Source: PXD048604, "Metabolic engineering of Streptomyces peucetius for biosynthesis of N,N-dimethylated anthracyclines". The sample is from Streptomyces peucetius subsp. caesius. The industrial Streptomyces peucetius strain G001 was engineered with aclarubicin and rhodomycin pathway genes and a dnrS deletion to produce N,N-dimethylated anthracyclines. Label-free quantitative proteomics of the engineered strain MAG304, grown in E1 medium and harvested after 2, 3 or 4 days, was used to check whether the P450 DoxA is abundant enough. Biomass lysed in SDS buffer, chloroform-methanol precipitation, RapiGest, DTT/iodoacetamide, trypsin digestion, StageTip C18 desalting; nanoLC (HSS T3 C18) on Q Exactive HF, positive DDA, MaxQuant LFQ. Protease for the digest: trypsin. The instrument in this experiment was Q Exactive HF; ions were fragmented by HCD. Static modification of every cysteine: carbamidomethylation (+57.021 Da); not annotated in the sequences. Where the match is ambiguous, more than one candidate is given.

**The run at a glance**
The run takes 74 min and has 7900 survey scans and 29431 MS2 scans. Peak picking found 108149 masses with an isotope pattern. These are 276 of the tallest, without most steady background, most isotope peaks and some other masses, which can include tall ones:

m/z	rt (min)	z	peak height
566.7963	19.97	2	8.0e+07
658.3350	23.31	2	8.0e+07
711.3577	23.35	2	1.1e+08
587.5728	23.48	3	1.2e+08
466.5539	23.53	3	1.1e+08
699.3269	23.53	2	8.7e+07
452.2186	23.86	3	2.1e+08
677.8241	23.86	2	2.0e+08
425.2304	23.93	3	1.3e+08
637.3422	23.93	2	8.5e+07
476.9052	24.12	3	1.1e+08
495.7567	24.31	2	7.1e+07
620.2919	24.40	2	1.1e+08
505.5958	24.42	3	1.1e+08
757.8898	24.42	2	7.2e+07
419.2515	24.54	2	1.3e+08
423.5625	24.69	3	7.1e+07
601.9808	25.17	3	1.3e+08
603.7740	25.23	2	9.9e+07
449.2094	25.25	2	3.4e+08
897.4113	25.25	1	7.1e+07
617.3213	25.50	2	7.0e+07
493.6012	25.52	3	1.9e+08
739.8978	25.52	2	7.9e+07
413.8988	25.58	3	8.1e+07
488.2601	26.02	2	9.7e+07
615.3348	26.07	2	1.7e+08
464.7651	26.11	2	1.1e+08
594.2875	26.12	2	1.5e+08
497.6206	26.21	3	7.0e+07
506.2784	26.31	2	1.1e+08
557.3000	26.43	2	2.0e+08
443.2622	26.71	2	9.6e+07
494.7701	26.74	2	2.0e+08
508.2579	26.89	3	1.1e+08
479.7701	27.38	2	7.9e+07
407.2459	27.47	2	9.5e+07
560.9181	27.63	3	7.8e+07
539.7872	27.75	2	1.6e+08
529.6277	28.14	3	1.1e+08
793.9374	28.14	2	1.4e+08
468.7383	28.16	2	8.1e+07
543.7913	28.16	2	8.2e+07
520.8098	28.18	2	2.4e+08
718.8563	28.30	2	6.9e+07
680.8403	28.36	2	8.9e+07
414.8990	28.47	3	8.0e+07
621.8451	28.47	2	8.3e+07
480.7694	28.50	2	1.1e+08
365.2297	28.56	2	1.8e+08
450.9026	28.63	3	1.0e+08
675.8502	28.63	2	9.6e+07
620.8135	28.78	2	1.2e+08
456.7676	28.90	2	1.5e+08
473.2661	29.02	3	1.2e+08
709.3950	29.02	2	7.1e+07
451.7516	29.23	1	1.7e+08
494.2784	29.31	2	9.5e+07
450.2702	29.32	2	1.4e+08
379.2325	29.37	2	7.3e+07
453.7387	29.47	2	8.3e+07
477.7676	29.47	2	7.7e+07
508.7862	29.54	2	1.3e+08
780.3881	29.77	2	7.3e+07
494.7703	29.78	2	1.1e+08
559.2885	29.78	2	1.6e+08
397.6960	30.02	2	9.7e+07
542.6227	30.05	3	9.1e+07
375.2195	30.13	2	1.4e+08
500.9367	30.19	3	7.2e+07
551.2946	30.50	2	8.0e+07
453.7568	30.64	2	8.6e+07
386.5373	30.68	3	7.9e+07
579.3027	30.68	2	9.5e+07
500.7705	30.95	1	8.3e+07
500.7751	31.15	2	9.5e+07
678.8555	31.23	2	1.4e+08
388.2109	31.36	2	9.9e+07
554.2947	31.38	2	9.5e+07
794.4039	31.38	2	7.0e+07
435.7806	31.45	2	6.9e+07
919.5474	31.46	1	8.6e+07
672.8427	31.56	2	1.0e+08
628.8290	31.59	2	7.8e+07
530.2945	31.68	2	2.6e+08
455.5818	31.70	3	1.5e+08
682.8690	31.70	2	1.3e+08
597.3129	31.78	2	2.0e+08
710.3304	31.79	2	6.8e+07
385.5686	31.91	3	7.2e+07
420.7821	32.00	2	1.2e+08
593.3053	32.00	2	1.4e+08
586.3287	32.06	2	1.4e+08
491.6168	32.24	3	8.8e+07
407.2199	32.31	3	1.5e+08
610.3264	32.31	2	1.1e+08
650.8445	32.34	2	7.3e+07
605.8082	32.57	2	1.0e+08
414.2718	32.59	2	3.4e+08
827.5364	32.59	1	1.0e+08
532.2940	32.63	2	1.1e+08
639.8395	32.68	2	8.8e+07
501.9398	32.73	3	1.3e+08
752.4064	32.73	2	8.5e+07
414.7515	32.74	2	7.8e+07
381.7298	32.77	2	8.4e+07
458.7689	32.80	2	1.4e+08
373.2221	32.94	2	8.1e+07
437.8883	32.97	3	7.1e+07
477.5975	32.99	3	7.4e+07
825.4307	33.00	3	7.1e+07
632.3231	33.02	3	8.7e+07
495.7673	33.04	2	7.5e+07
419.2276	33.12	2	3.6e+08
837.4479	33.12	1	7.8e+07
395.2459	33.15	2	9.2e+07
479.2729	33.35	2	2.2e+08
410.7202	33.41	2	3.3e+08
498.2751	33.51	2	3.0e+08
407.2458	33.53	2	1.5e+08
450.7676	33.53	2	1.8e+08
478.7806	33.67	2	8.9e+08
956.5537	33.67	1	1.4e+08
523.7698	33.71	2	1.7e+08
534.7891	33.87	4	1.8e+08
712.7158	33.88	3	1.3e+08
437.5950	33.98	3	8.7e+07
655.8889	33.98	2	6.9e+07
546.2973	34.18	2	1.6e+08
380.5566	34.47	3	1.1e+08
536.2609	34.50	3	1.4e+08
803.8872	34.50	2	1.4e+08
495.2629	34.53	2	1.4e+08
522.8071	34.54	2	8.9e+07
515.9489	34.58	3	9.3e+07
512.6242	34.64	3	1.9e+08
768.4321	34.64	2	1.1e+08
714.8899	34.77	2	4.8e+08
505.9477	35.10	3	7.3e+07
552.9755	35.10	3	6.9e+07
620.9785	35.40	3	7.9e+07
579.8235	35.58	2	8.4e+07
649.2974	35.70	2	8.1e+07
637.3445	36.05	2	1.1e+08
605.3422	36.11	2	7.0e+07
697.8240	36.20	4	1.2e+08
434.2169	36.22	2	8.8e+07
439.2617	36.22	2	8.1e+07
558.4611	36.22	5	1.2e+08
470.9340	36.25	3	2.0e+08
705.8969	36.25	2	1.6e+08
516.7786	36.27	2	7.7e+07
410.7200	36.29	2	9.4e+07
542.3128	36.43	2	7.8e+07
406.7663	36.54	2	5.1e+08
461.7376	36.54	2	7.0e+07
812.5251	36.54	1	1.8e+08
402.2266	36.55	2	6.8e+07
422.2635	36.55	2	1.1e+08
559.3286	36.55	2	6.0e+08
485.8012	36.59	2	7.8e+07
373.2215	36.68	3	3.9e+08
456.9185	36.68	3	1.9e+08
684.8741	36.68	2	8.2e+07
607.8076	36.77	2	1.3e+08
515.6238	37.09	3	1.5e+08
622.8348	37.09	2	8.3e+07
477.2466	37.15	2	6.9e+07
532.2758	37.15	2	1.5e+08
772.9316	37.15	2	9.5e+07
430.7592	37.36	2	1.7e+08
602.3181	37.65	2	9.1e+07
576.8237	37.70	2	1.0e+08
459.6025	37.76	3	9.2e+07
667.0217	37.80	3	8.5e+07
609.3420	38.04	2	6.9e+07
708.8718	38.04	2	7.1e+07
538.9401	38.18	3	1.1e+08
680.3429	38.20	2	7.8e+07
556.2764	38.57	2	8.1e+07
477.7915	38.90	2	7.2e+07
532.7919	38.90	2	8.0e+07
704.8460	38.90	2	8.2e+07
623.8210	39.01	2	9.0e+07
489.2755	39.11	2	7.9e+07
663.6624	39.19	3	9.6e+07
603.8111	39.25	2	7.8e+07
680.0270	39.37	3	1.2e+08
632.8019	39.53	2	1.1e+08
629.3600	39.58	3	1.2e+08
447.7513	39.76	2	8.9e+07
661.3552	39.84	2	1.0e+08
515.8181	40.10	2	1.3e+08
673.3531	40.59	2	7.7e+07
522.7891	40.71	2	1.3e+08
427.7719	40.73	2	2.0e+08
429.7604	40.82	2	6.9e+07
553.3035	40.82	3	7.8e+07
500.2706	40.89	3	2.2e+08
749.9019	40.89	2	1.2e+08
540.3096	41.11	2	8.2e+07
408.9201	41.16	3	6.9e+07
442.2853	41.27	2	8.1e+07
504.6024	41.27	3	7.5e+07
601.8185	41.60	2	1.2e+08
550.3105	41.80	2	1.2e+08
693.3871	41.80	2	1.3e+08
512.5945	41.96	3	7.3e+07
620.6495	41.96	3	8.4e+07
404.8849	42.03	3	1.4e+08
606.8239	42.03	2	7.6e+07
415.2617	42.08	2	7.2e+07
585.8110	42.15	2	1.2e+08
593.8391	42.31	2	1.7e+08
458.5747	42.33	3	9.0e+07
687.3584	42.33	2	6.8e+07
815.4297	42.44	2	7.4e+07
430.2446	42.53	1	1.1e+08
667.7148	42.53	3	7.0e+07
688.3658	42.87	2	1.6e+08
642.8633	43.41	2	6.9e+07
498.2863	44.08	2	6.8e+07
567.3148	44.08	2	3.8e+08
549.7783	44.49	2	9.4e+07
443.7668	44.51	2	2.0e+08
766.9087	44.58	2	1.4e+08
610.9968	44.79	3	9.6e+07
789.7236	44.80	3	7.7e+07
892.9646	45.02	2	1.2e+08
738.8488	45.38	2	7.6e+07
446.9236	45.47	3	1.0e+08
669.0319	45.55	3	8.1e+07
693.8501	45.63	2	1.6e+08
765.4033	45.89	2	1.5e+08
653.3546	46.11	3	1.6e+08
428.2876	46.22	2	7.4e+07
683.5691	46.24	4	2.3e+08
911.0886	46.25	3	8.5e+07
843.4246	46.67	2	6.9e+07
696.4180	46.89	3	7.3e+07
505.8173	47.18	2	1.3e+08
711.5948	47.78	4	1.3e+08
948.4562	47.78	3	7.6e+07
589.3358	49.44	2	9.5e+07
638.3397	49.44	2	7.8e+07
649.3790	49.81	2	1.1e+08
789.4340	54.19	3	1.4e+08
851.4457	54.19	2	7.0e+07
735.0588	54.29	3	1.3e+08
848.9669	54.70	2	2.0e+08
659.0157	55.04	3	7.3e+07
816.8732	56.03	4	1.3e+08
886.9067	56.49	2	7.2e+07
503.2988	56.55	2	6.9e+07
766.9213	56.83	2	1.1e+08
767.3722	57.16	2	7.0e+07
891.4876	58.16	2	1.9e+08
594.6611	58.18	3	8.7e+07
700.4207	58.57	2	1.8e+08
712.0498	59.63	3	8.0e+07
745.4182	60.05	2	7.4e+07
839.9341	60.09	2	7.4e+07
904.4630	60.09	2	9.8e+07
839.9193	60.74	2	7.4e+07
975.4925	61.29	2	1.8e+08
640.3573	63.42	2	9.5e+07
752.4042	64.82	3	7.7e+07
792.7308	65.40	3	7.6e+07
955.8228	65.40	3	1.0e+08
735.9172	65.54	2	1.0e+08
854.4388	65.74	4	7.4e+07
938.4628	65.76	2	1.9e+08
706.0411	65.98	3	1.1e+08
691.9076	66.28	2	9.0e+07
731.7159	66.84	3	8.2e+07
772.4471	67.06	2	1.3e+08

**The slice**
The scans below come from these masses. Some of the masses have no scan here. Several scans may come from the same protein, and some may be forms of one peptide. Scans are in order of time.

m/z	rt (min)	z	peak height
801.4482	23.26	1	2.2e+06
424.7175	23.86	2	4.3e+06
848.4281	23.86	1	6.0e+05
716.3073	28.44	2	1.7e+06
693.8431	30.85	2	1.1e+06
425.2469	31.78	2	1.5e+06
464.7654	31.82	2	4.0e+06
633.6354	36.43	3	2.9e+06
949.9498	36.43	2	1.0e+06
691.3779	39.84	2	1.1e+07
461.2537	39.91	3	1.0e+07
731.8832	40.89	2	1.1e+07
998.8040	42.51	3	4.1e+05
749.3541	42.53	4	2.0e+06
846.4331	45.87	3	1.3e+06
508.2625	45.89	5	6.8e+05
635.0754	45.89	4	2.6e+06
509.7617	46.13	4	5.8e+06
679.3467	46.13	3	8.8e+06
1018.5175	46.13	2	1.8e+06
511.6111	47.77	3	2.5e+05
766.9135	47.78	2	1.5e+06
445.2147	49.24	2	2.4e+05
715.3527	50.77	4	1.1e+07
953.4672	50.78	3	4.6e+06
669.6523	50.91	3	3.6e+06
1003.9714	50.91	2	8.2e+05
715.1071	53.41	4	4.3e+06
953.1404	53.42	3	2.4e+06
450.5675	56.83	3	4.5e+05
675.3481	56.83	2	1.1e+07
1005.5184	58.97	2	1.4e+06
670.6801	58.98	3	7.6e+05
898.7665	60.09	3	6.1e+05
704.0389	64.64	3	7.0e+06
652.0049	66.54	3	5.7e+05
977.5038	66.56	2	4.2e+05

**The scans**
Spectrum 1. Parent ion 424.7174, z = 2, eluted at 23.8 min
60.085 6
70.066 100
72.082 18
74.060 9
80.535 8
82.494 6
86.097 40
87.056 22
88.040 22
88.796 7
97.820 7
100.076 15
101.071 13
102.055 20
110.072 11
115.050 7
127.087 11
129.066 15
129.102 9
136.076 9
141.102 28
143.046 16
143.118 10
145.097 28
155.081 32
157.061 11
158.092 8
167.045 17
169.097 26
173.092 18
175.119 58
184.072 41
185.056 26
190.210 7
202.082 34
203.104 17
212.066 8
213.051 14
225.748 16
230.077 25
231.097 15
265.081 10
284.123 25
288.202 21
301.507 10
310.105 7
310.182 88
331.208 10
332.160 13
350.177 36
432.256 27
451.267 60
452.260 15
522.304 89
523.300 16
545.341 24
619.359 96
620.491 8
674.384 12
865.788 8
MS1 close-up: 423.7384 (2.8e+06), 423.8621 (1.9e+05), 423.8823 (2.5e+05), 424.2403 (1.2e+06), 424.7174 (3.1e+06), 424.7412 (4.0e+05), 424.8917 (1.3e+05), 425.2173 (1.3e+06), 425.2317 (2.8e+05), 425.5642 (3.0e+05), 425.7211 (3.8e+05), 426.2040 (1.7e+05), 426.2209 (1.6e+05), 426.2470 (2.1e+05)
Best candidate: NDPAYIR (prob. 99%)
From: Aldo/keto reductase (OGH68_10775, A0ABY6I4U2)
Peak labels:
70.066	immonium P
619.359	y5
522.304	y4
310.182	y5++
451.267	y3
175.119	y1
86.097	immonium L/I
202.082	a2
141.102	PA-CO internal
169.097	PA internal
230.077	b2
284.123	DPA internal
88.040	immonium D
87.056	a1
288.202	y2
213.051	b2-NH3
332.160	PAY internal
136.076	immonium Y
158.092	y1-NH3
212.066	b2-H2O
310.105	b3-NH3

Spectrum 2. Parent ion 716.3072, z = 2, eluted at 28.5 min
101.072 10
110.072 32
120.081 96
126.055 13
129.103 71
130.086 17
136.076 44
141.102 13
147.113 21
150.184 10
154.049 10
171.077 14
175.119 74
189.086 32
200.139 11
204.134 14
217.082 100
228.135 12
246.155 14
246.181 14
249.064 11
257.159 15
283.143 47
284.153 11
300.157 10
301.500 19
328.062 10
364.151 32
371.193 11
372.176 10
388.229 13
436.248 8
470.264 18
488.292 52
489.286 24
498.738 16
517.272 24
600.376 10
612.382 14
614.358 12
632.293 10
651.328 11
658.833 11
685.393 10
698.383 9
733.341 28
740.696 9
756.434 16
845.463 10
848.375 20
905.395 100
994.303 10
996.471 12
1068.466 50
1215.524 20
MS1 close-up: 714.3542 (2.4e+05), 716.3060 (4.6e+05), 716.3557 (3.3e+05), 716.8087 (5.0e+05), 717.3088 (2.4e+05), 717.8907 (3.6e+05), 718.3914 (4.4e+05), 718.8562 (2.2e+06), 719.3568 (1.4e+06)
Best candidate: SEFYGDTDEAAAR (prob. 99%)
From: Aldo/keto reductase (OGH68_10775, A0ABY6I4U2)
Peak labels:
905.395	y9
217.082	b2
120.081	immonium F
175.119	y1
1068.466	y10
136.076	immonium Y
189.086	a2
364.151	b3
733.341	y7
517.272	y5
848.375	y8
1215.524	y11
246.155	y2
388.229	y4
632.293	y6

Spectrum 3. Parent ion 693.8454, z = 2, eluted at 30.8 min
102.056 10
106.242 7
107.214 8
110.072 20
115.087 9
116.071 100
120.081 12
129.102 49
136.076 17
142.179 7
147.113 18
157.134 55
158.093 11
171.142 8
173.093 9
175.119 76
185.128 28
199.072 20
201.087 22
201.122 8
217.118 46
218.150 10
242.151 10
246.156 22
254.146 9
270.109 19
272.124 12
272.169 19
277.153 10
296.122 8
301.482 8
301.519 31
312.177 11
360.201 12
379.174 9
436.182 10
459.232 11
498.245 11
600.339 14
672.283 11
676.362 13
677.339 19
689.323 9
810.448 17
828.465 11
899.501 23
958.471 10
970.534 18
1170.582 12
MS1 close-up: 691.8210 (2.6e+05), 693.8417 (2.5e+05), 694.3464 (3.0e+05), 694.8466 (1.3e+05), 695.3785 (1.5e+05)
Best candidate: no confident match

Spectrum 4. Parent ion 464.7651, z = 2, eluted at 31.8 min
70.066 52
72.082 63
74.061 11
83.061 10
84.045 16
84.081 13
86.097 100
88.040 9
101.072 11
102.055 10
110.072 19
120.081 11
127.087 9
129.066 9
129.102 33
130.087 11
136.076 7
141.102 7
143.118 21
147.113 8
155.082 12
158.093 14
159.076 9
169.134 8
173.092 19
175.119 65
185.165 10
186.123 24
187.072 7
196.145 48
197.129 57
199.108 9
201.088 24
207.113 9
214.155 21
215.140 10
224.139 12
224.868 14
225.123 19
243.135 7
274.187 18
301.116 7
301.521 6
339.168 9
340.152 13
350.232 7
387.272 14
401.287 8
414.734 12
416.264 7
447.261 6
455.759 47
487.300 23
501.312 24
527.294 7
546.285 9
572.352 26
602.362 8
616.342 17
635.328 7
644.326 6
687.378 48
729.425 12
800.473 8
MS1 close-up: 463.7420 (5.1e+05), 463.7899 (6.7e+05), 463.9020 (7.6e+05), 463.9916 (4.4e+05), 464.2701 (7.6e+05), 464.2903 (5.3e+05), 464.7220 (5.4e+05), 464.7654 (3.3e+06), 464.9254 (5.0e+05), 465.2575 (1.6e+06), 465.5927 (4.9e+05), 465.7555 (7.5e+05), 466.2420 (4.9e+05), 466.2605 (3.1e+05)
Best candidate: QLDANLVR (prob. 99%)
From: Cupin domain-containing protein (OGH68_29275, A0ABY6IE49)
Peak labels:
86.097	immonium L/I
175.119	y1
72.082	immonium V
687.378	y6
455.759	precursor-H2O++
572.352	y5
501.312	y4
214.155	a2
225.123	b2-NH3
274.187	y2
84.045	immonium Q-NH3
387.272	y3
158.093	y1-NH3
340.152	b3-NH3
224.139	b2-H2O
101.072	a1
88.040	immonium D
159.076	DA-CO internal
339.168	b3-H2O
301.116	DAN internal
187.072	DA internal

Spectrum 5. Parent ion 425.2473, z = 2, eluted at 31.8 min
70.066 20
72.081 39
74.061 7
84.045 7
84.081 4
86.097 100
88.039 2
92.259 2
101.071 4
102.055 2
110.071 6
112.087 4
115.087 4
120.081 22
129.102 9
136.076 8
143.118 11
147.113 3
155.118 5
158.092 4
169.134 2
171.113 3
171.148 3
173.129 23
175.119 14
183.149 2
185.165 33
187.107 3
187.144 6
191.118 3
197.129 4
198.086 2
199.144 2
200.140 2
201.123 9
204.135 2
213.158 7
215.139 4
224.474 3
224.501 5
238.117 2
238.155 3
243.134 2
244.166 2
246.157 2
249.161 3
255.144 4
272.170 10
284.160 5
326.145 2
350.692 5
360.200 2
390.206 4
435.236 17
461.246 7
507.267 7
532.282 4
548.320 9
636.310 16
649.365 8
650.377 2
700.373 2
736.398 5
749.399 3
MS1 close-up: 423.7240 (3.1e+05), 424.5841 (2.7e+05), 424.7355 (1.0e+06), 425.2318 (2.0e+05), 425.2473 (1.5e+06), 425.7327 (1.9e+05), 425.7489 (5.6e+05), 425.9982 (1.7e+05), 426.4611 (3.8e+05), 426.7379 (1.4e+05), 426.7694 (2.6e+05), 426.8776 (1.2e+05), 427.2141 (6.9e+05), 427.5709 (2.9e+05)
Best candidate: LSTLYPR (prob. 99%)
From: NYN domain-containing protein (OGH68_08985, A0ABY6I4D2)
Peak labels:
86.097	immonium L/I
173.129	a2
70.066	immonium P
435.236	y3
175.119	y1
272.170	y2
548.320	y4
201.123	b2
649.365	y5
136.076	immonium Y
74.061	immonium T
187.144	TL-CO internal
284.160	b3-H2O
736.398	y6
255.144	y2-NH3
215.139	TL internal
197.129	TL-H2O internal
158.092	y1-NH3
112.087	immonium R-NH3

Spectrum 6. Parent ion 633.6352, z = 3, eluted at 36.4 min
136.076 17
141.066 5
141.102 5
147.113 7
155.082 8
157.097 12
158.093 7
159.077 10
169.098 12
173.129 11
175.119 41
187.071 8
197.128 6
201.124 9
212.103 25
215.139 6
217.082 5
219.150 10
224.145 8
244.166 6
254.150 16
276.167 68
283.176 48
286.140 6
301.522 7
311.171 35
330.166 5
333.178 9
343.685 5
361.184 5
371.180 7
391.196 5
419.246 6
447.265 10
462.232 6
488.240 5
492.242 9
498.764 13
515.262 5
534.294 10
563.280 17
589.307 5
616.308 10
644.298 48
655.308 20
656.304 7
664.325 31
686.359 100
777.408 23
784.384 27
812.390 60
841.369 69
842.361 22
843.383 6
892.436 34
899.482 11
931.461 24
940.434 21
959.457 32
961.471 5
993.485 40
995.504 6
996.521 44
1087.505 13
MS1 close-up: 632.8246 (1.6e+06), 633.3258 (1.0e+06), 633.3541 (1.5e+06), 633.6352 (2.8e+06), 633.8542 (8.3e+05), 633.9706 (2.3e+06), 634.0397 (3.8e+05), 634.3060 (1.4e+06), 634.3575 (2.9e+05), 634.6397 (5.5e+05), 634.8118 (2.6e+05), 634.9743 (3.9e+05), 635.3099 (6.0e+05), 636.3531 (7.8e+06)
Best candidate: REAGTEPAFVGEYTDTR (prob. 99%)
Peak labels:
841.369	y7
276.167	y2
812.390	b8
644.298	b6
175.119	y1
959.457	b9
931.461	a9
940.434	y8
655.308	y5
136.076	immonium Y
1087.505	y9
616.308	a6
492.242	y4
158.093	y1-NH3
371.180	b7++
286.140	VGE internal
515.262	b5
391.196	y3

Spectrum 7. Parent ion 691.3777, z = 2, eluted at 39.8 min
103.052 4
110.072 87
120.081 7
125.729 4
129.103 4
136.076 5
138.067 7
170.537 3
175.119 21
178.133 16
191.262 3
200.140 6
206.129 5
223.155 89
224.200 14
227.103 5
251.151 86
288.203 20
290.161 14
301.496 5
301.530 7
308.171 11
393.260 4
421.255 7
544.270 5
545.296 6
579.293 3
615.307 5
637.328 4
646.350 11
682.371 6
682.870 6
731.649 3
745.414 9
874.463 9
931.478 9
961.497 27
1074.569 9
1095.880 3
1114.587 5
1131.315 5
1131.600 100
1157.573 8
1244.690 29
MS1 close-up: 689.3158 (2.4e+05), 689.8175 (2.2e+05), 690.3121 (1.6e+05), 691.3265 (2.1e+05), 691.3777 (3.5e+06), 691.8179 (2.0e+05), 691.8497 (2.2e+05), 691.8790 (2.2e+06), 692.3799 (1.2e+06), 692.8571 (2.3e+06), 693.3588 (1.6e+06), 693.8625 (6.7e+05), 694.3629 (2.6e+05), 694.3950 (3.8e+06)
Best candidate: HLGLSEVTGAELR (prob. 99%)
From: Aldo/keto reductase (OGH68_10775, A0ABY6I4U2)
Peak labels:
1131.600	y11
223.155	a2
110.072	immonium H
251.151	b2
1244.690	y12
961.497	y9
175.119	y1
288.203	y2
290.161	b3-H2O
646.350	y6
308.171	b3
1074.569	y10
745.414	y7
874.463	y8
421.255	b4
682.870	precursor-NH3++
545.296	y5
682.371	precursor-H2O++
1114.587	y11-NH3
637.328	b6
393.260	a4

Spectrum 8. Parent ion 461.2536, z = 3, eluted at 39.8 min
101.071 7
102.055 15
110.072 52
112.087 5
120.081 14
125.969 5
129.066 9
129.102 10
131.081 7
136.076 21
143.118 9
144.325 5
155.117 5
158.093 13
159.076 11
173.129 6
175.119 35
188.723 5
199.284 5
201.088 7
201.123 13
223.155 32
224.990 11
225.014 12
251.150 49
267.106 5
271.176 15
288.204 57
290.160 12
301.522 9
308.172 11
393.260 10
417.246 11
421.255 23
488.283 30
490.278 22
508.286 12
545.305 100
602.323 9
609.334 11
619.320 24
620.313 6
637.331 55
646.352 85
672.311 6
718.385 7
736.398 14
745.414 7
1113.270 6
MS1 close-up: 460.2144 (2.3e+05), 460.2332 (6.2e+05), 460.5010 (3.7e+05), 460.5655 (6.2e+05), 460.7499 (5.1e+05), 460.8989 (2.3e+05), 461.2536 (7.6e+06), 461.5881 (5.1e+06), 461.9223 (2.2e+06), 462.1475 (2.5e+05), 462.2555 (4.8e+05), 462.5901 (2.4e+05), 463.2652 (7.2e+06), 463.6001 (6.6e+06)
Same neutral mass as scan 7, in a different charge state and at about the same time. Shared peaks include scan 7's b3, b4, b6, y1, y2, y5, y6 and y7.
Best candidate: HLGLSEVTGAELR (prob. 99%)
From: Aldo/keto reductase (OGH68_10775, A0ABY6I4U2)
Peak labels:
545.305	y5
646.352	y6
288.204	y2
637.331	b6
110.072	immonium H
251.150	b2
175.119	y1
223.155	a2
488.283	y4
619.320	b6-H2O
421.255	b4
490.278	b5-H2O
271.176	y2-NH3
102.055	immonium E
736.398	b7
201.123	LS internal
158.093	y1-NH3
290.160	b3-H2O
508.286	b5
308.172	b3
417.246	y3
609.334	a6
159.076	TG internal
393.260	a4
129.066	GA internal
131.081	TG-CO internal
101.071	GA-CO internal
745.414	y7
201.088	AE internal
718.385	b7-H2O
173.129	LS-CO internal
112.087	immonium R-NH3

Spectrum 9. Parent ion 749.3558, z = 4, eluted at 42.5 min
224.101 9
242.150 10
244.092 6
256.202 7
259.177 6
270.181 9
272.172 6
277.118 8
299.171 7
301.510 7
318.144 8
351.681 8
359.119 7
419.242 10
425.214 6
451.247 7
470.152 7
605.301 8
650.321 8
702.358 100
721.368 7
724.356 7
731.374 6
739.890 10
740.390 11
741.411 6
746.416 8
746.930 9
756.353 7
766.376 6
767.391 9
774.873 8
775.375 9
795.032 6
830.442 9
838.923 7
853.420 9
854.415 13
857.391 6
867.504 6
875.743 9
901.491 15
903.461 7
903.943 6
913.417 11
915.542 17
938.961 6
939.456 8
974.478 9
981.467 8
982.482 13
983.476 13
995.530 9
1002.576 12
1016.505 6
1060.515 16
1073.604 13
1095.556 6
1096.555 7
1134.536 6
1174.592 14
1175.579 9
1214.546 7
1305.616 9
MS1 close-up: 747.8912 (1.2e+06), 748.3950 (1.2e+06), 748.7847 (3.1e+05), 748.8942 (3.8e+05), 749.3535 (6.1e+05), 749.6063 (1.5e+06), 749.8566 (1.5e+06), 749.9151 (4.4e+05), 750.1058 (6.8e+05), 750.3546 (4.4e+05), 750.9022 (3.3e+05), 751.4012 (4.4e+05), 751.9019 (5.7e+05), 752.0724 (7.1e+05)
Best candidate: AVAQGGEDFGDAAEKTAAMGTDAKPGEFPR (prob. 99%)
Peak labels:
702.358	y6
1060.515	y21++
901.491	y8
1174.592	y11
242.150	b3
419.242	y3
875.743	y26+++
1305.616	y12
830.442	y7
775.375	y15++ iso1
974.478	y19++
939.456	y18++ iso1
351.681	y6++
774.873	y15++
277.118	EF internal
605.301	y5
451.247	y8++
838.923	y16++
724.356	y14++
756.353	y22+++
903.461	y17++
299.171	VAQ internal
359.119	GGED internal
272.172	y2
1016.505	y9
938.961	y18++
766.376	y15-NH3++
244.092	GGE internal
857.391	b9-H2O

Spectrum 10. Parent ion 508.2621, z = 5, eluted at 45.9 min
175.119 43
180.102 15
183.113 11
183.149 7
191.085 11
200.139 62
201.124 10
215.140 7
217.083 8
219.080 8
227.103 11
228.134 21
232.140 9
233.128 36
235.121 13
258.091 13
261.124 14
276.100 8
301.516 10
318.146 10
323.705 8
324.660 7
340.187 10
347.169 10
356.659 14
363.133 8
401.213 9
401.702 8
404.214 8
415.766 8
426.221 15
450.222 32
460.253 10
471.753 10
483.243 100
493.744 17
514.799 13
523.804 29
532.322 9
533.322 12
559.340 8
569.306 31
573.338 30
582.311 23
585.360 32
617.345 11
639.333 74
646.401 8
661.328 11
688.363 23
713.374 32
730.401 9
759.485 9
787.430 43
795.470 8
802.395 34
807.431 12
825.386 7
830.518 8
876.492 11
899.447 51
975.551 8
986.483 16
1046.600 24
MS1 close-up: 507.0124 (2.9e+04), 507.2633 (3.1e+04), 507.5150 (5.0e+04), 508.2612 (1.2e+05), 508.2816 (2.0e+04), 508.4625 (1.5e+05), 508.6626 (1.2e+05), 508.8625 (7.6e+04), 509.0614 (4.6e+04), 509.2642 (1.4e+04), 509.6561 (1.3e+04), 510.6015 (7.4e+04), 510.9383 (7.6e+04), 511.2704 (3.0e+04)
Best candidate: ALKPHLLGSEVMGSMSPYGVGGGHR (prob. 90%)
From: N-acetyl-gamma-glutamyl-phosphate reductase (argC, A0ABY6I2N1)
Peak labels:
483.243	y5
639.333	y7
899.447	y9
175.119	y1
233.128	PY-CO internal
802.395	y8
573.338	b11++
523.804	b10++
1046.600	b10
582.311	y6
493.744	y10++
986.483	y10
426.221	y4
261.124	PY internal
258.091	MGS-H2O internal
514.799	b10-H2O++
235.121	PH internal
191.085	SM-CO internal
318.146	PYG internal
415.766	b8++
219.080	SM internal
401.702	y8++
217.083	SE internal
830.518	b8
363.133	GSMS internal
276.100	MGS internal

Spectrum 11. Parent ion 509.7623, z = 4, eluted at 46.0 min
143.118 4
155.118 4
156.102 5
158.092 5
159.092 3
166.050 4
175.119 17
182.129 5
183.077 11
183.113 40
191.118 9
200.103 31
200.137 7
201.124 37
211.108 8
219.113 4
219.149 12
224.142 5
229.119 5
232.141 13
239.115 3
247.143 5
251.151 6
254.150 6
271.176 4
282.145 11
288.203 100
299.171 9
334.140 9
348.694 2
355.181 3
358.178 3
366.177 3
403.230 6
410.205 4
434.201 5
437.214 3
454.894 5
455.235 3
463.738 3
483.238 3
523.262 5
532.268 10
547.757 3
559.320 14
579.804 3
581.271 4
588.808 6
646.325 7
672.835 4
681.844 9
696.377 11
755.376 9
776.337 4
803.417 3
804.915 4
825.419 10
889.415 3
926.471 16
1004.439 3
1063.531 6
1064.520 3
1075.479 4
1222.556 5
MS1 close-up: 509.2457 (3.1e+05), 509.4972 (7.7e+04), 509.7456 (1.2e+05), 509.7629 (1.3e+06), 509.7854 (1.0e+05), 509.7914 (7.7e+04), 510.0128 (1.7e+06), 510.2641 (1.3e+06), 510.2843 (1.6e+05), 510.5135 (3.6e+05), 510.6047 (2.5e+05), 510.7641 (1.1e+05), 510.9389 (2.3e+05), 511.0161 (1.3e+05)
Best candidate: EVAQVFADLHTEHGVDLR (prob. 99%)
Peak labels:
288.203	y2
201.124	a2
200.103	AQ internal
175.119	y1
926.471	y8
559.320	y5
219.149	VF-CO internal
696.377	y6
282.145	b3-H2O
825.419	y7
532.268	y9++
334.140	FAD internal
755.376	y13++
681.844	y12++
299.171	VAQ internal
191.118	FA-CO internal
211.108	b2-H2O
646.325	y11++
588.808	y10++
403.230	y3
251.151	LH internal
1063.531	y9
523.262	y9-H2O++
247.143	VF internal
229.119	b2
454.894	y12+++
158.092	y1-NH3
271.176	y2-NH3
219.113	FA internal
672.835	y12-H2O++
410.205	b4-H2O
804.915	y14++
366.177	DLH internal
239.115	HT internal
579.804	y10-H2O++
437.214	ADLH internal
463.738	y8++
355.181	y9+++
348.694	y6++

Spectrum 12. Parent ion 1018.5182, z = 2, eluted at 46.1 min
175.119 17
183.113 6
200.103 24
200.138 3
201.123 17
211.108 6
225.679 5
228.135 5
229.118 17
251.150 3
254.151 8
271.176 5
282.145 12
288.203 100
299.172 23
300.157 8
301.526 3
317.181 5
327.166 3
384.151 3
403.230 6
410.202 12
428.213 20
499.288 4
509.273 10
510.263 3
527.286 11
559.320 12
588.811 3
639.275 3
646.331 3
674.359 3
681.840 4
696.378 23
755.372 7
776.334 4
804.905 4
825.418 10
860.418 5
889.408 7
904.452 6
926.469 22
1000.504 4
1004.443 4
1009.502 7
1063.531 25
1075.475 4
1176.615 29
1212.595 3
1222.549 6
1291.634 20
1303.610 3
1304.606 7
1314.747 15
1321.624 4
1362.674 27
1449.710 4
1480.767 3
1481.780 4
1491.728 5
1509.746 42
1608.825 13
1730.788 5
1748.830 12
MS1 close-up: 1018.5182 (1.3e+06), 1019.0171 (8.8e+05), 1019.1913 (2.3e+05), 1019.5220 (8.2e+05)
The same neutral mass as scan 11, at another charge and at about the same time. Recurring here: that scan's y7, y8, y9, y10++, y11++, y12++, y13++ and y14++.
Best candidate: EVAQVFADLHTEHGVDLR (prob. 99%)
Peak labels:
288.203	y2
1509.746	y13
1176.615	y10
1362.674	y12
1063.531	y9
200.103	AQ internal
696.378	y6
299.172	VAQ internal
926.469	y8
1291.634	y11
428.213	b4
201.123	a2
175.119	y1
229.118	b2
1608.825	y14
410.202	b4-H2O
559.320	y5
282.145	b3-H2O
1748.830	b16
527.286	b5
825.418	y7
509.273	b5-H2O
300.157	b3
1009.502	precursor-H2O++
755.372	y13++
904.452	y16++
211.108	b2-H2O
403.230	y3
860.418	b8
1730.788	b16-H2O
1491.728	y13-H2O
228.135	QV internal
271.176	y2-NH3
804.905	y14++
681.840	y12++
499.288	a5
588.811	y10++
646.331	y11++
510.263	b5-NH3
674.359	b6
251.150	LH internal
200.138	QV-CO internal

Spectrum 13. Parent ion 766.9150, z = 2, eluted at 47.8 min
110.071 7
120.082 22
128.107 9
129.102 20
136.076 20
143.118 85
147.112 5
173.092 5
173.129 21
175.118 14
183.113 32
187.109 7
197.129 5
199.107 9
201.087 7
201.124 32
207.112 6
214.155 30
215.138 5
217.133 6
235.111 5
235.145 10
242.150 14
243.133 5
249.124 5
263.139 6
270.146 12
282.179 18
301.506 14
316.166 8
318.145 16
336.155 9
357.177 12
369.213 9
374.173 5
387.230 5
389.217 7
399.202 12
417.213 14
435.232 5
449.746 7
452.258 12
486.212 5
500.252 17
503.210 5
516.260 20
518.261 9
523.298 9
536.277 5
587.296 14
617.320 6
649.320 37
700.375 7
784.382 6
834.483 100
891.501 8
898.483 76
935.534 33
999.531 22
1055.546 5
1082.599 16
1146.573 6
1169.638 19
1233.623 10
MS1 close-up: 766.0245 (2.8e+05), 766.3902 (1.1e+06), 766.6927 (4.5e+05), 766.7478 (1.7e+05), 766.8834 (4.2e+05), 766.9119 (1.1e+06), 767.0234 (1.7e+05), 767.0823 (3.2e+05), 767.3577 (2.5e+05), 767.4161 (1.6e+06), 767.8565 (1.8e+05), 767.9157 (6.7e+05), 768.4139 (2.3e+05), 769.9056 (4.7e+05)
Best candidate: VTVSFTPTLAPM(ox)PR (prob. 99%)
From: N-acetyl-gamma-glutamyl-phosphate reductase (argC, A0ABY6I2N1)
Peak labels:
834.483	y8-CH4SO
898.483	y8
935.534	y9-CH4SO
183.113	b2-H2O
201.124	b2
999.531	y9
120.082	immonium F
173.129	a2
516.260	y4
1169.638	y11-CH4SO
282.179	b3-H2O
1082.599	y10-CH4SO
318.145	SFT-H2O internal
175.118	y1
587.296	y5
1233.623	y11
336.155	SFT internal
369.213	b4-H2O
523.298	y5-CH4SO
449.746	y8++
700.375	y6
617.320	y11++
387.230	b4

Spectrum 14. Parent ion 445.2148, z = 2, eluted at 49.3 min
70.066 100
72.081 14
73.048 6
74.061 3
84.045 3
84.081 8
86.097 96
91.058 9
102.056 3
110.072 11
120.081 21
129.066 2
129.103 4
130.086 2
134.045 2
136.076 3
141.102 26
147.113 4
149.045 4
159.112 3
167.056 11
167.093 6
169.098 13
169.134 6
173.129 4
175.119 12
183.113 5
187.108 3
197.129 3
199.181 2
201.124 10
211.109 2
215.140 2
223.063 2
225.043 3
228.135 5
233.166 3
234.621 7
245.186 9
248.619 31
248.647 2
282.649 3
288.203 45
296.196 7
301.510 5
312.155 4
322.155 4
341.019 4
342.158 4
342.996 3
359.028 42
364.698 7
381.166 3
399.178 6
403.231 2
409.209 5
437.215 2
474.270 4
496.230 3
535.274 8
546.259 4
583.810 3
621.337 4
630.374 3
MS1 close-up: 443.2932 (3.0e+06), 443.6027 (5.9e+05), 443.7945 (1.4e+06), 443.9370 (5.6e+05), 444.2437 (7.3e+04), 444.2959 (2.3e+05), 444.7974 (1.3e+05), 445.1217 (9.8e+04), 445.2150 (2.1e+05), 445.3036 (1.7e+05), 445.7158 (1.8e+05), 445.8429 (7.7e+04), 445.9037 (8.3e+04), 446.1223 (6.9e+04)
Best candidate: unassigned

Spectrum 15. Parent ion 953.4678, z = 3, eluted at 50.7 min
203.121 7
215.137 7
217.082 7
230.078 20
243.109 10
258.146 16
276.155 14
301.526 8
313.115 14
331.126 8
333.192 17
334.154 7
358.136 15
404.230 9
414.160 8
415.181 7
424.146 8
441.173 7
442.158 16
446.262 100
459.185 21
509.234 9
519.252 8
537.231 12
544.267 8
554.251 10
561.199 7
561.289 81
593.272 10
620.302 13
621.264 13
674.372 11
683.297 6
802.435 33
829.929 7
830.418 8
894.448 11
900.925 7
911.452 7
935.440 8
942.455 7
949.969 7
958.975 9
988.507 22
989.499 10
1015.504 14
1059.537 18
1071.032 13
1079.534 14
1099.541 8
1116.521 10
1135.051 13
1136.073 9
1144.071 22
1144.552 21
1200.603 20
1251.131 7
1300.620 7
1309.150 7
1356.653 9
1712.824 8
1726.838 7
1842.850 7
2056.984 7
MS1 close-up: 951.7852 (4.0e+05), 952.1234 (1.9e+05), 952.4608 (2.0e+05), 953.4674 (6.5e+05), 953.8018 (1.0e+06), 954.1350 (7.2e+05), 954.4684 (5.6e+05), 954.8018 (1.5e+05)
Best candidate: GANDTLEQLEEARDKEAWGAIN(deam)GLEK (prob. 99%)
Peak labels:
446.262	y4
561.289	y5
802.435	y8
988.507	y9
1144.071	y20++
459.185	b5
1200.603	y21++
230.078	ND internal
1059.537	y10
258.146	y2-H2O
442.158	b5-NH3
358.136	b4
1015.504	y18++
276.155	y2
313.115	NDT-H2O internal
1079.534	y19++
1135.051	y20-H2O++
1071.032	y19-NH3++
674.372	y6
894.448	y16++
554.251	b6-H2O
243.109	b3
958.975	y17++
1356.653	b25++
331.126	NDT internal
544.267	y5-NH3
2056.984	b18
217.082	DT internal
215.137	TL internal
829.929	y15++
942.455	b9
441.173	b5-H2O
1251.131	y22++
415.181	N(deam)GLE internal
949.969	y17-H2O++
683.297	b7-H2O

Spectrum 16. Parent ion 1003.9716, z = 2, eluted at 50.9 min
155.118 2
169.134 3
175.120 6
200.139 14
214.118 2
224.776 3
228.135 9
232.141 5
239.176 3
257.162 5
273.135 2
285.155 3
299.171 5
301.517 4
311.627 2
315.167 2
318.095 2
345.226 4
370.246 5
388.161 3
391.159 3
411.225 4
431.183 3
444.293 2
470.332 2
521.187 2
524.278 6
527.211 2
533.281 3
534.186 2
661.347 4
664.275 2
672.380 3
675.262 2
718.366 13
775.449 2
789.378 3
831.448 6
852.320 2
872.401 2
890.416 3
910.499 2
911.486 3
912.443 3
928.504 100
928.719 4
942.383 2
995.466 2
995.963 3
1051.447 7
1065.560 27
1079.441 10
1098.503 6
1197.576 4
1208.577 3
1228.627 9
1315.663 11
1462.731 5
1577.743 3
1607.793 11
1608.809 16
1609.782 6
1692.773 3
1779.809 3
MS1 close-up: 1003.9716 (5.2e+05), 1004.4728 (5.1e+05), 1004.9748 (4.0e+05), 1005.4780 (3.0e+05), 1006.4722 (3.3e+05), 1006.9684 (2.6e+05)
Best candidate: NLSDDFSYHPLGGCVLGR (prob. 99%)
Peak labels:
928.504	y9
1065.560	y10
200.139	a2
718.366	y7
1315.663	y12
1079.441	b9
1228.627	y11
228.135	b2
1051.447	a9
831.448	y8
175.120	y1
1462.731	y13
232.141	y2
345.226	y3
661.347	y6
1779.809	y16
890.416	y16++
995.963	precursor-NH3++ iso1
388.161	SYH internal
533.281	y10++
1692.773	y15
911.486	y9-NH3
1577.743	y14
789.378	y14++
942.383	b8
527.211	b5-H2O
318.095	SDD internal
315.167	b3
995.466	precursor-NH3++
675.262	b6-NH3
444.293	y4

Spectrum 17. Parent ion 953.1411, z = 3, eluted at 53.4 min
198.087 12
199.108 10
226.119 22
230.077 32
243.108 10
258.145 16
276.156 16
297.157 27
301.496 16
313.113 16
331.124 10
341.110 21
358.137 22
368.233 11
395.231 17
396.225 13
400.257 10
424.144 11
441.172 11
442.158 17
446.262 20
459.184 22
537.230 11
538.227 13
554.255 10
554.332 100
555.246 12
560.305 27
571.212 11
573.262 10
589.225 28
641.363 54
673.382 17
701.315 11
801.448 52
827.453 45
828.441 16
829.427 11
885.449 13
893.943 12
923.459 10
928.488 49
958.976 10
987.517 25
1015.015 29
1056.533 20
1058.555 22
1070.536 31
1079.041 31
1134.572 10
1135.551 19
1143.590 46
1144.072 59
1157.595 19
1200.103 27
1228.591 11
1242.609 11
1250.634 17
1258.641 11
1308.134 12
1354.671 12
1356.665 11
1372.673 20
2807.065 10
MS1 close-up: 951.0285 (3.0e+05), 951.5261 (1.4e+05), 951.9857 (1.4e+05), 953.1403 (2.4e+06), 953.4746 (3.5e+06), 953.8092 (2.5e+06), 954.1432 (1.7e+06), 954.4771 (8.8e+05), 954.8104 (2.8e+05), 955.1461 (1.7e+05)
Relative to scan 15, the neutral mass is about 0.98 Da lighter. Recurring here: scan 15's b3, b4, b5, y2 and y4. Moved by the same mass: scan 15's y5 to 560.305, y6 to 673.382, y8 to 801.448, y9 to 987.517, y10 to 1058.555.
Best candidate: GANDTLEQLEEARDKEAWGAINGLEK (prob. 99%)
Peak labels:
801.448	y8
1143.590	y20++
230.077	ND internal
1070.536	y19-NH3++
1079.041	y19++
1015.015	y18++
1200.103	y21++
560.305	y5
987.517	y9
1058.555	y10
459.184	b5
358.137	b4
341.110	b4-NH3
446.262	y4
442.158	b5-NH3
1250.634	y22++
673.382	y6
258.145	y2-H2O
313.113	NDT-H2O internal
276.156	y2
885.449	y16-NH3++
555.246	b6-NH3
893.943	y16++
1308.134	y23++
829.427	y15++
701.315	b7
1356.665	y24-NH3++
441.172	b5-H2O
1134.572	y20-H2O++
243.108	b3
331.124	NDT internal
554.255	b6-H2O

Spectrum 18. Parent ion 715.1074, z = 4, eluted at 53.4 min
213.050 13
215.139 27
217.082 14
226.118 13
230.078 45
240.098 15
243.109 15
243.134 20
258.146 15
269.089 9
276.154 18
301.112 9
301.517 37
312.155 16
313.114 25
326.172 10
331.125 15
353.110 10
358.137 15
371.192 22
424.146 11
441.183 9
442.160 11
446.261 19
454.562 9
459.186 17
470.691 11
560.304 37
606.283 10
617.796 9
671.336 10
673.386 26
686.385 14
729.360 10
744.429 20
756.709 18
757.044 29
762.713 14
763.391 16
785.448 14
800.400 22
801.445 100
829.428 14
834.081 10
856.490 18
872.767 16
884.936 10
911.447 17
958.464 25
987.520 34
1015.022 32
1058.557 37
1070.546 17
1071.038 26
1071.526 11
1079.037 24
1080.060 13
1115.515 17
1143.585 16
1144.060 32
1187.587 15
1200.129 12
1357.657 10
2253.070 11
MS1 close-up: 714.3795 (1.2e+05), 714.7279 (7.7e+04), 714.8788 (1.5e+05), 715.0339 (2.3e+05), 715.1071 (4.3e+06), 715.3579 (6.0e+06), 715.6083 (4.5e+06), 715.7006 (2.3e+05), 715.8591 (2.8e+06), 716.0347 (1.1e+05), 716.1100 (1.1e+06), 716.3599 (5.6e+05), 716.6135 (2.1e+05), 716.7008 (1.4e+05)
The same neutral mass as scan 17, at another charge and at about the same time. Shared peaks include scan 17's y8, y9, y10, y15++, y18++, y19++, y20++ and y21++.
Best candidate: GANDTLEQLEEARDKEAWGAINGLEK (prob. 99%)
Peak labels:
801.445	y8
230.078	ND internal
560.304	y5
1058.557	y10
987.520	y9
1015.022	y18++
215.139	TL internal
673.386	y6
313.114	NDT-H2O internal
958.464	y17++
1079.037	y19++
371.192	LEQ internal
800.400	y21+++
744.429	y7
243.134	LE internal
446.261	y4
276.154	y2
459.186	b5
1070.546	y19-NH3++
1143.585	y20++
243.109	b3
331.125	NDT internal
358.137	b4
258.146	y2-H2O
1187.587	y11
762.713	y20+++
217.082	DT internal
829.428	y15++
1200.129	y21++
442.160	b5-NH3
834.081	y22+++
884.936	y16-H2O++
301.112	AND internal

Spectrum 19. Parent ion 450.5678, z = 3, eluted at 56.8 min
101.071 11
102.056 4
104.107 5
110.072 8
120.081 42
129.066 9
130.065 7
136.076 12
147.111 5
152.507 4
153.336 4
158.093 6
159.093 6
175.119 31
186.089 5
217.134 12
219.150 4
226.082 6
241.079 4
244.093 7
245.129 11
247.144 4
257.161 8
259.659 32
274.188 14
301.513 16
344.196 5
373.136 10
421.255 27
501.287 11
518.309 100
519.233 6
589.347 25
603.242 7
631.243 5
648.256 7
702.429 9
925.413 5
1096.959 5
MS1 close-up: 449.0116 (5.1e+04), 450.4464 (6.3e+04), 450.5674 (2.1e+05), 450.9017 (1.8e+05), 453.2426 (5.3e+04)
Best candidate: GANEEFLAPFVR (prob. 99%)
From: Aldo/keto reductase (OGH68_10775, A0ABY6I4U2)
Peak labels:
518.309	y4
120.081	immonium F
259.659	y4++
175.119	y1
421.255	y3
589.347	y5
274.188	y2
217.134	PF-CO internal
245.129	PF internal
101.071	a2
501.287	y4-NH3
373.136	NEE internal
702.429	y6
129.066	b2
257.161	y2-NH3
648.256	b6
244.093	NE internal
226.082	b3-NH3
158.093	y1-NH3
344.196	PFV internal
631.243	b6-NH3
186.089	AN internal
102.056	immonium E
247.144	FV internal
219.150	FV-CO internal

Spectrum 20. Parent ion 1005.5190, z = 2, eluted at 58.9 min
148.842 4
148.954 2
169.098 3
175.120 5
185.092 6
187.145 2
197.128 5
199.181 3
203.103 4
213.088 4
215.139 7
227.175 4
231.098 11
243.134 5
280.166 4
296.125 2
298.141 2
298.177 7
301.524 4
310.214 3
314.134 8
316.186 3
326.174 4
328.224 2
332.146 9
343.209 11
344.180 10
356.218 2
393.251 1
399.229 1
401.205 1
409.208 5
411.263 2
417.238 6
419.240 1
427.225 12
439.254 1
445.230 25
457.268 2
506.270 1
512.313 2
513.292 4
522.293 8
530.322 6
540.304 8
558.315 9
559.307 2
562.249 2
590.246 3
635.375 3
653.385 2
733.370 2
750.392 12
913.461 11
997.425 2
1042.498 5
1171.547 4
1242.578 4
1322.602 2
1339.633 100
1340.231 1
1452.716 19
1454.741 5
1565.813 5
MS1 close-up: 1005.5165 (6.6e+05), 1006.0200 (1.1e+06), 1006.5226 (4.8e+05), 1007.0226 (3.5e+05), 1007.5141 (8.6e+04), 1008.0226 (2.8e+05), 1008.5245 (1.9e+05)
Best candidate: ITTEILPAEEYPFYPAR (prob. 99%)
Peak labels:
1339.633	y11
445.230	b4
1452.716	y12
427.225	b4-H2O
750.392	y6
343.209	y3
231.098	TE internal
913.461	y7
344.180	TEI internal
558.315	b5
332.146	TTE internal
540.304	b5-H2O
314.134	TTE-H2O internal
215.139	b2
298.177	b3-H2O
530.322	a5
417.238	a4
185.092	TT-H2O internal
197.128	b2-H2O
1042.498	y8
1565.813	y13
175.120	y1
243.134	EI internal
227.175	IL internal
1242.578	y10
1171.547	y9
203.103	TT internal
213.088	TE-H2O internal
199.181	IL-CO internal
316.186	b3
590.246	PAEEY internal
169.098	PA internal
356.218	EIL internal
653.385	b6-H2O
1322.602	y11-NH3
298.141	PAE internal
457.268	TEIL internal
187.145	a2
733.370	y6-NH3
506.270	y4

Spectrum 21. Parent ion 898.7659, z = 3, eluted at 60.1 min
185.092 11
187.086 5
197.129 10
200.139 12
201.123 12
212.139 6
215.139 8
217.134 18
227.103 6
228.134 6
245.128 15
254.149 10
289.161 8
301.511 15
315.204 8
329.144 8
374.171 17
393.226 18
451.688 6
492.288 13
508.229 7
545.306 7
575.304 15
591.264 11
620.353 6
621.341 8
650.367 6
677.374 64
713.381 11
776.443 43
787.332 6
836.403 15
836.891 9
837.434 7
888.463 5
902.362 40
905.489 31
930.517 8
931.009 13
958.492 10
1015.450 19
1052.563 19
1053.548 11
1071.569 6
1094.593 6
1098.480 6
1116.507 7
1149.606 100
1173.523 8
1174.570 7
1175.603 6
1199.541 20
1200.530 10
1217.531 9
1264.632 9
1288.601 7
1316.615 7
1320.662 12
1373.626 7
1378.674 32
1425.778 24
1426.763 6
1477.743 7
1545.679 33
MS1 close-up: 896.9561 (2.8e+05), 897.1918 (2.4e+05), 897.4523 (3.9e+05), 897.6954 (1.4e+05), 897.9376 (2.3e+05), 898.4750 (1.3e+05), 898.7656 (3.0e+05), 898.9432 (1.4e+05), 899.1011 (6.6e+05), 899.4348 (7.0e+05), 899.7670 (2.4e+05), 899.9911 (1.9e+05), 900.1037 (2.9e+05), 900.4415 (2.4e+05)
Best candidate: WADREEDITTVGGDPFEVGQVFAR (prob. 99%)
From: NYN domain-containing protein (OGH68_08985, A0ABY6I4D2)
Peak labels:
1149.606	y10
677.374	y6
776.443	y7
902.362	b7
1545.679	b14
1378.674	y13
905.489	y8
1199.541	b10-H2O
1015.450	b8
1052.563	y9
217.134	PF-CO internal
393.226	y3
374.171	PFE internal
245.128	PF internal
575.304	y10++
492.288	y4
201.123	TV internal
200.139	QV-CO internal
1200.530	b10-NH3
197.129	IT-H2O internal
1264.632	y11
1217.531	b10
215.139	IT internal
329.144	VGGD internal
1316.615	b11
1116.507	b9
1477.743	y14
508.229	b8++
1373.626	b12
1098.480	b9-H2O
787.332	b6
620.353	y5
228.134	QV internal
451.688	b7++
888.463	y8-NH3

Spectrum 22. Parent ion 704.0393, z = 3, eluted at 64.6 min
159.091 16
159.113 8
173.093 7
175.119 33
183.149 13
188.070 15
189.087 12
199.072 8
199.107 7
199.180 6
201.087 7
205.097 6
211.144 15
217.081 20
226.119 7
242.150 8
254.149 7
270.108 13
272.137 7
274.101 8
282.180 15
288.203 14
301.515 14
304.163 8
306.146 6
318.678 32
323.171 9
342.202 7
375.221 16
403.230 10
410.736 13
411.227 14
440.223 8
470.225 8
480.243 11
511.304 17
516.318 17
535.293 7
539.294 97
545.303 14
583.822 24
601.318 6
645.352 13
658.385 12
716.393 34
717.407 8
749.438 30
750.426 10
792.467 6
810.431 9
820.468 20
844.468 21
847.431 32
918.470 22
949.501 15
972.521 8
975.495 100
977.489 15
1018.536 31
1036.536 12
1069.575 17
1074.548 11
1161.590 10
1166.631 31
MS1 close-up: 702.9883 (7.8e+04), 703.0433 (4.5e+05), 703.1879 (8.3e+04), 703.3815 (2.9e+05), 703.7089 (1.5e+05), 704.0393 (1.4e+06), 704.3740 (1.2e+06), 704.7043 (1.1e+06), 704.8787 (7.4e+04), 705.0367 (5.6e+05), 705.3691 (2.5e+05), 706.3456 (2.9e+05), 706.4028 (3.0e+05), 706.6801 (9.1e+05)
Best candidate: RDPAVPLAESVGAMAELVER (prob. 99%)
From: Aldo/keto reductase (OGH68_10775, A0ABY6I4U2)
Peak labels:
975.495	y9
539.294	b5
716.393	y6
175.119	y1
847.431	y7
318.678	b6++
1018.536	b10-H2O
749.438	b7
918.470	y8
217.081	ES internal
820.468	b8
516.318	y4
375.221	b7++
282.180	PLA internal
949.501	b9
211.144	PL internal
977.489	y19++
645.352	y5
410.736	b8++
183.149	PL-CO internal
189.087	ES-CO internal
1036.536	b10
1074.548	y10
1161.590	y11
403.230	y3
304.163	y2
440.223	b4
199.072	ES-H2O internal
272.137	b2
342.202	ELV internal
201.087	AE internal
173.093	AE-CO internal
792.467	a8

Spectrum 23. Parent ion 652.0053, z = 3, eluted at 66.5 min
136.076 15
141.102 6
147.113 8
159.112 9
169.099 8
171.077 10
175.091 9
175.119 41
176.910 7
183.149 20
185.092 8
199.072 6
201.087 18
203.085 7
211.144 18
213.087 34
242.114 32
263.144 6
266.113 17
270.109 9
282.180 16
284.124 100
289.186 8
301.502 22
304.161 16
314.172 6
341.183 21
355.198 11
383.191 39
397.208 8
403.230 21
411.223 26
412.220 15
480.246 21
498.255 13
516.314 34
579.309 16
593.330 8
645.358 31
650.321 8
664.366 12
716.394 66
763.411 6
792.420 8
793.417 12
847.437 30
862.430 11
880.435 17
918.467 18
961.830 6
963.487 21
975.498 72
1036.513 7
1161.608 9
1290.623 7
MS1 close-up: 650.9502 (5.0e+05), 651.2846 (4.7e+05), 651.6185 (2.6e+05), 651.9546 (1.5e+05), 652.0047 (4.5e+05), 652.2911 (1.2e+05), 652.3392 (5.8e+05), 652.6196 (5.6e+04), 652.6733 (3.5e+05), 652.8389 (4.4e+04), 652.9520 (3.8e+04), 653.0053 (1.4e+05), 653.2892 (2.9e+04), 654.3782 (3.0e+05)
Relative to scan 22, the neutral mass is about 156.10 Da lighter. Shared peaks include scan 22's y3, y4, y5, y6, y7, y8, y9 and y11. Moved by the same mass: scan 22's b4 to 284.124 (b3 here), b5 to 383.191 (b4 here), b7 to 593.330 (b6 here), b8 to 664.366 (b7 here), b9 to 793.417 (b8 here).
Best candidate: DPAVPLAESVGAMAELVER (prob. 99%)
From: Aldo/keto reductase (OGH68_10775, A0ABY6I4U2)
Peak labels:
284.124	b3
975.498	y9
716.394	y6
175.119	y1
383.191	b4
213.087	b2
516.314	y4
645.358	y5
847.437	y7
411.223	PLAE internal
403.230	y3
480.246	b5
183.149	PL-CO internal
201.087	AE internal
918.467	y8
211.144	PL internal
266.113	b3-H2O
880.435	b9
304.161	y2
282.180	PLA internal
498.255	PLAES internal
793.417	b8
664.366	b7
355.198	a4
862.430	b9-H2O
175.091	AM-CO internal
1161.608	y11
593.330	b6
185.092	a2
169.099	PA internal
1290.623	y12
1036.513	b11
203.085	AM internal
141.102	PA-CO internal
314.172	y5-H2O++

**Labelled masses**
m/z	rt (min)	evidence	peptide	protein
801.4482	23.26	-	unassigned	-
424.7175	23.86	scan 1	NDPAYIR	Aldo/keto reductase (A0ABY6I4U2)
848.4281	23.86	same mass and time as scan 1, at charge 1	NDPAYIR	Aldo/keto reductase (A0ABY6I4U2)
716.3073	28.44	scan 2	SEFYGDTDEAAAR	Aldo/keto reductase (A0ABY6I4U2)
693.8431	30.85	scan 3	unassigned	-
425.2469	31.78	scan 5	LSTLYPR	NYN domain-containing protein (A0ABY6I4D2)
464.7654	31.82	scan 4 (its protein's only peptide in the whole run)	QLDANLVR	Cupin domain-containing protein (A0ABY6IE49) (rests on one peptide)
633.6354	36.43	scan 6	REAGTEPAFVGEYTDTR	-
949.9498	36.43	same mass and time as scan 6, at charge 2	REAGTEPAFVGEYTDTR	-
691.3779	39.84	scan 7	HLGLSEVTGAELR	Aldo/keto reductase (A0ABY6I4U2)
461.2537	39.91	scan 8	HLGLSEVTGAELR	Aldo/keto reductase (A0ABY6I4U2)
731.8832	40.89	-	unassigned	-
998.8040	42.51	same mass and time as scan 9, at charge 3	AVAQGGEDFGDAAEKTAAMGTDAKPGEFPR	-
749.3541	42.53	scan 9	AVAQGGEDFGDAAEKTAAMGTDAKPGEFPR	-
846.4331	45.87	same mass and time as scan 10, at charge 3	ALKPHLLGSEVMGSMSPYGVGGGHR	argC
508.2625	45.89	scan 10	ALKPHLLGSEVMGSMSPYGVGGGHR	argC
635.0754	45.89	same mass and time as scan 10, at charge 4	ALKPHLLGSEVMGSMSPYGVGGGHR	argC
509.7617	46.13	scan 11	EVAQVFADLHTEHGVDLR	-
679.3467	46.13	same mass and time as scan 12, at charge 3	EVAQVFADLHTEHGVDLR	-
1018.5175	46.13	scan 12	EVAQVFADLHTEHGVDLR	-
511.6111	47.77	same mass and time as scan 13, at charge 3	VTVSFTPTLAPM(ox)PR	argC
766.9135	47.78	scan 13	VTVSFTPTLAPM(ox)PR	argC
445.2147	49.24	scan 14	unassigned	-
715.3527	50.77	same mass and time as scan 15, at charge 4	GANDTLEQLEEARDKEAWGAIN(deam)GLEK	-
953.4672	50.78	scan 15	GANDTLEQLEEARDKEAWGAIN(deam)GLEK	-
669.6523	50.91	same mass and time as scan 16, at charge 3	NLSDDFSYHPLGGCVLGR	-
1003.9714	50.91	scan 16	NLSDDFSYHPLGGCVLGR	-
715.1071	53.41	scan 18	GANDTLEQLEEARDKEAWGAINGLEK	-
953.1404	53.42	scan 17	GANDTLEQLEEARDKEAWGAINGLEK	-
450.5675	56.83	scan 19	GANEEFLAPFVR	Aldo/keto reductase (A0ABY6I4U2)
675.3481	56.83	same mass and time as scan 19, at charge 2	GANEEFLAPFVR	Aldo/keto reductase (A0ABY6I4U2)
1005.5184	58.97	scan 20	ITTEILPAEEYPFYPAR	-
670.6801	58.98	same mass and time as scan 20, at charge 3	ITTEILPAEEYPFYPAR	-
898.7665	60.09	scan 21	WADREEDITTVGGDPFEVGQVFAR	NYN domain-containing protein (A0ABY6I4D2)
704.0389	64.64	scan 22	RDPAVPLAESVGAMAELVER	Aldo/keto reductase (A0ABY6I4U2)
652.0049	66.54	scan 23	DPAVPLAESVGAMAELVER	Aldo/keto reductase (A0ABY6I4U2)
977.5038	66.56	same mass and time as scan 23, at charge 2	DPAVPLAESVGAMAELVER	Aldo/keto reductase (A0ABY6I4U2)

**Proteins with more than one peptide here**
- Scans 1, 2, 7, 8, 19, 22 and 23: 6 peptides of Aldo/keto reductase (OGH68_10775, A0ABY6I4U2). These scans cover residues 29-41, 64-75, 102-108, 131-150 and 155-167 of its 337 residues.
- Scans 5 and 21: 2 peptides of NYN domain-containing protein (OGH68_08985, A0ABY6I4D2). These scans cover residues 313-336 and 351-357 of its 425 residues.
- Scans 10 and 13: 2 peptides of N-acetyl-gamma-glutamyl-phosphate reductase (argC, A0ABY6I2N1). These scans cover residues 182-206 and 223-236 of its 342 residues.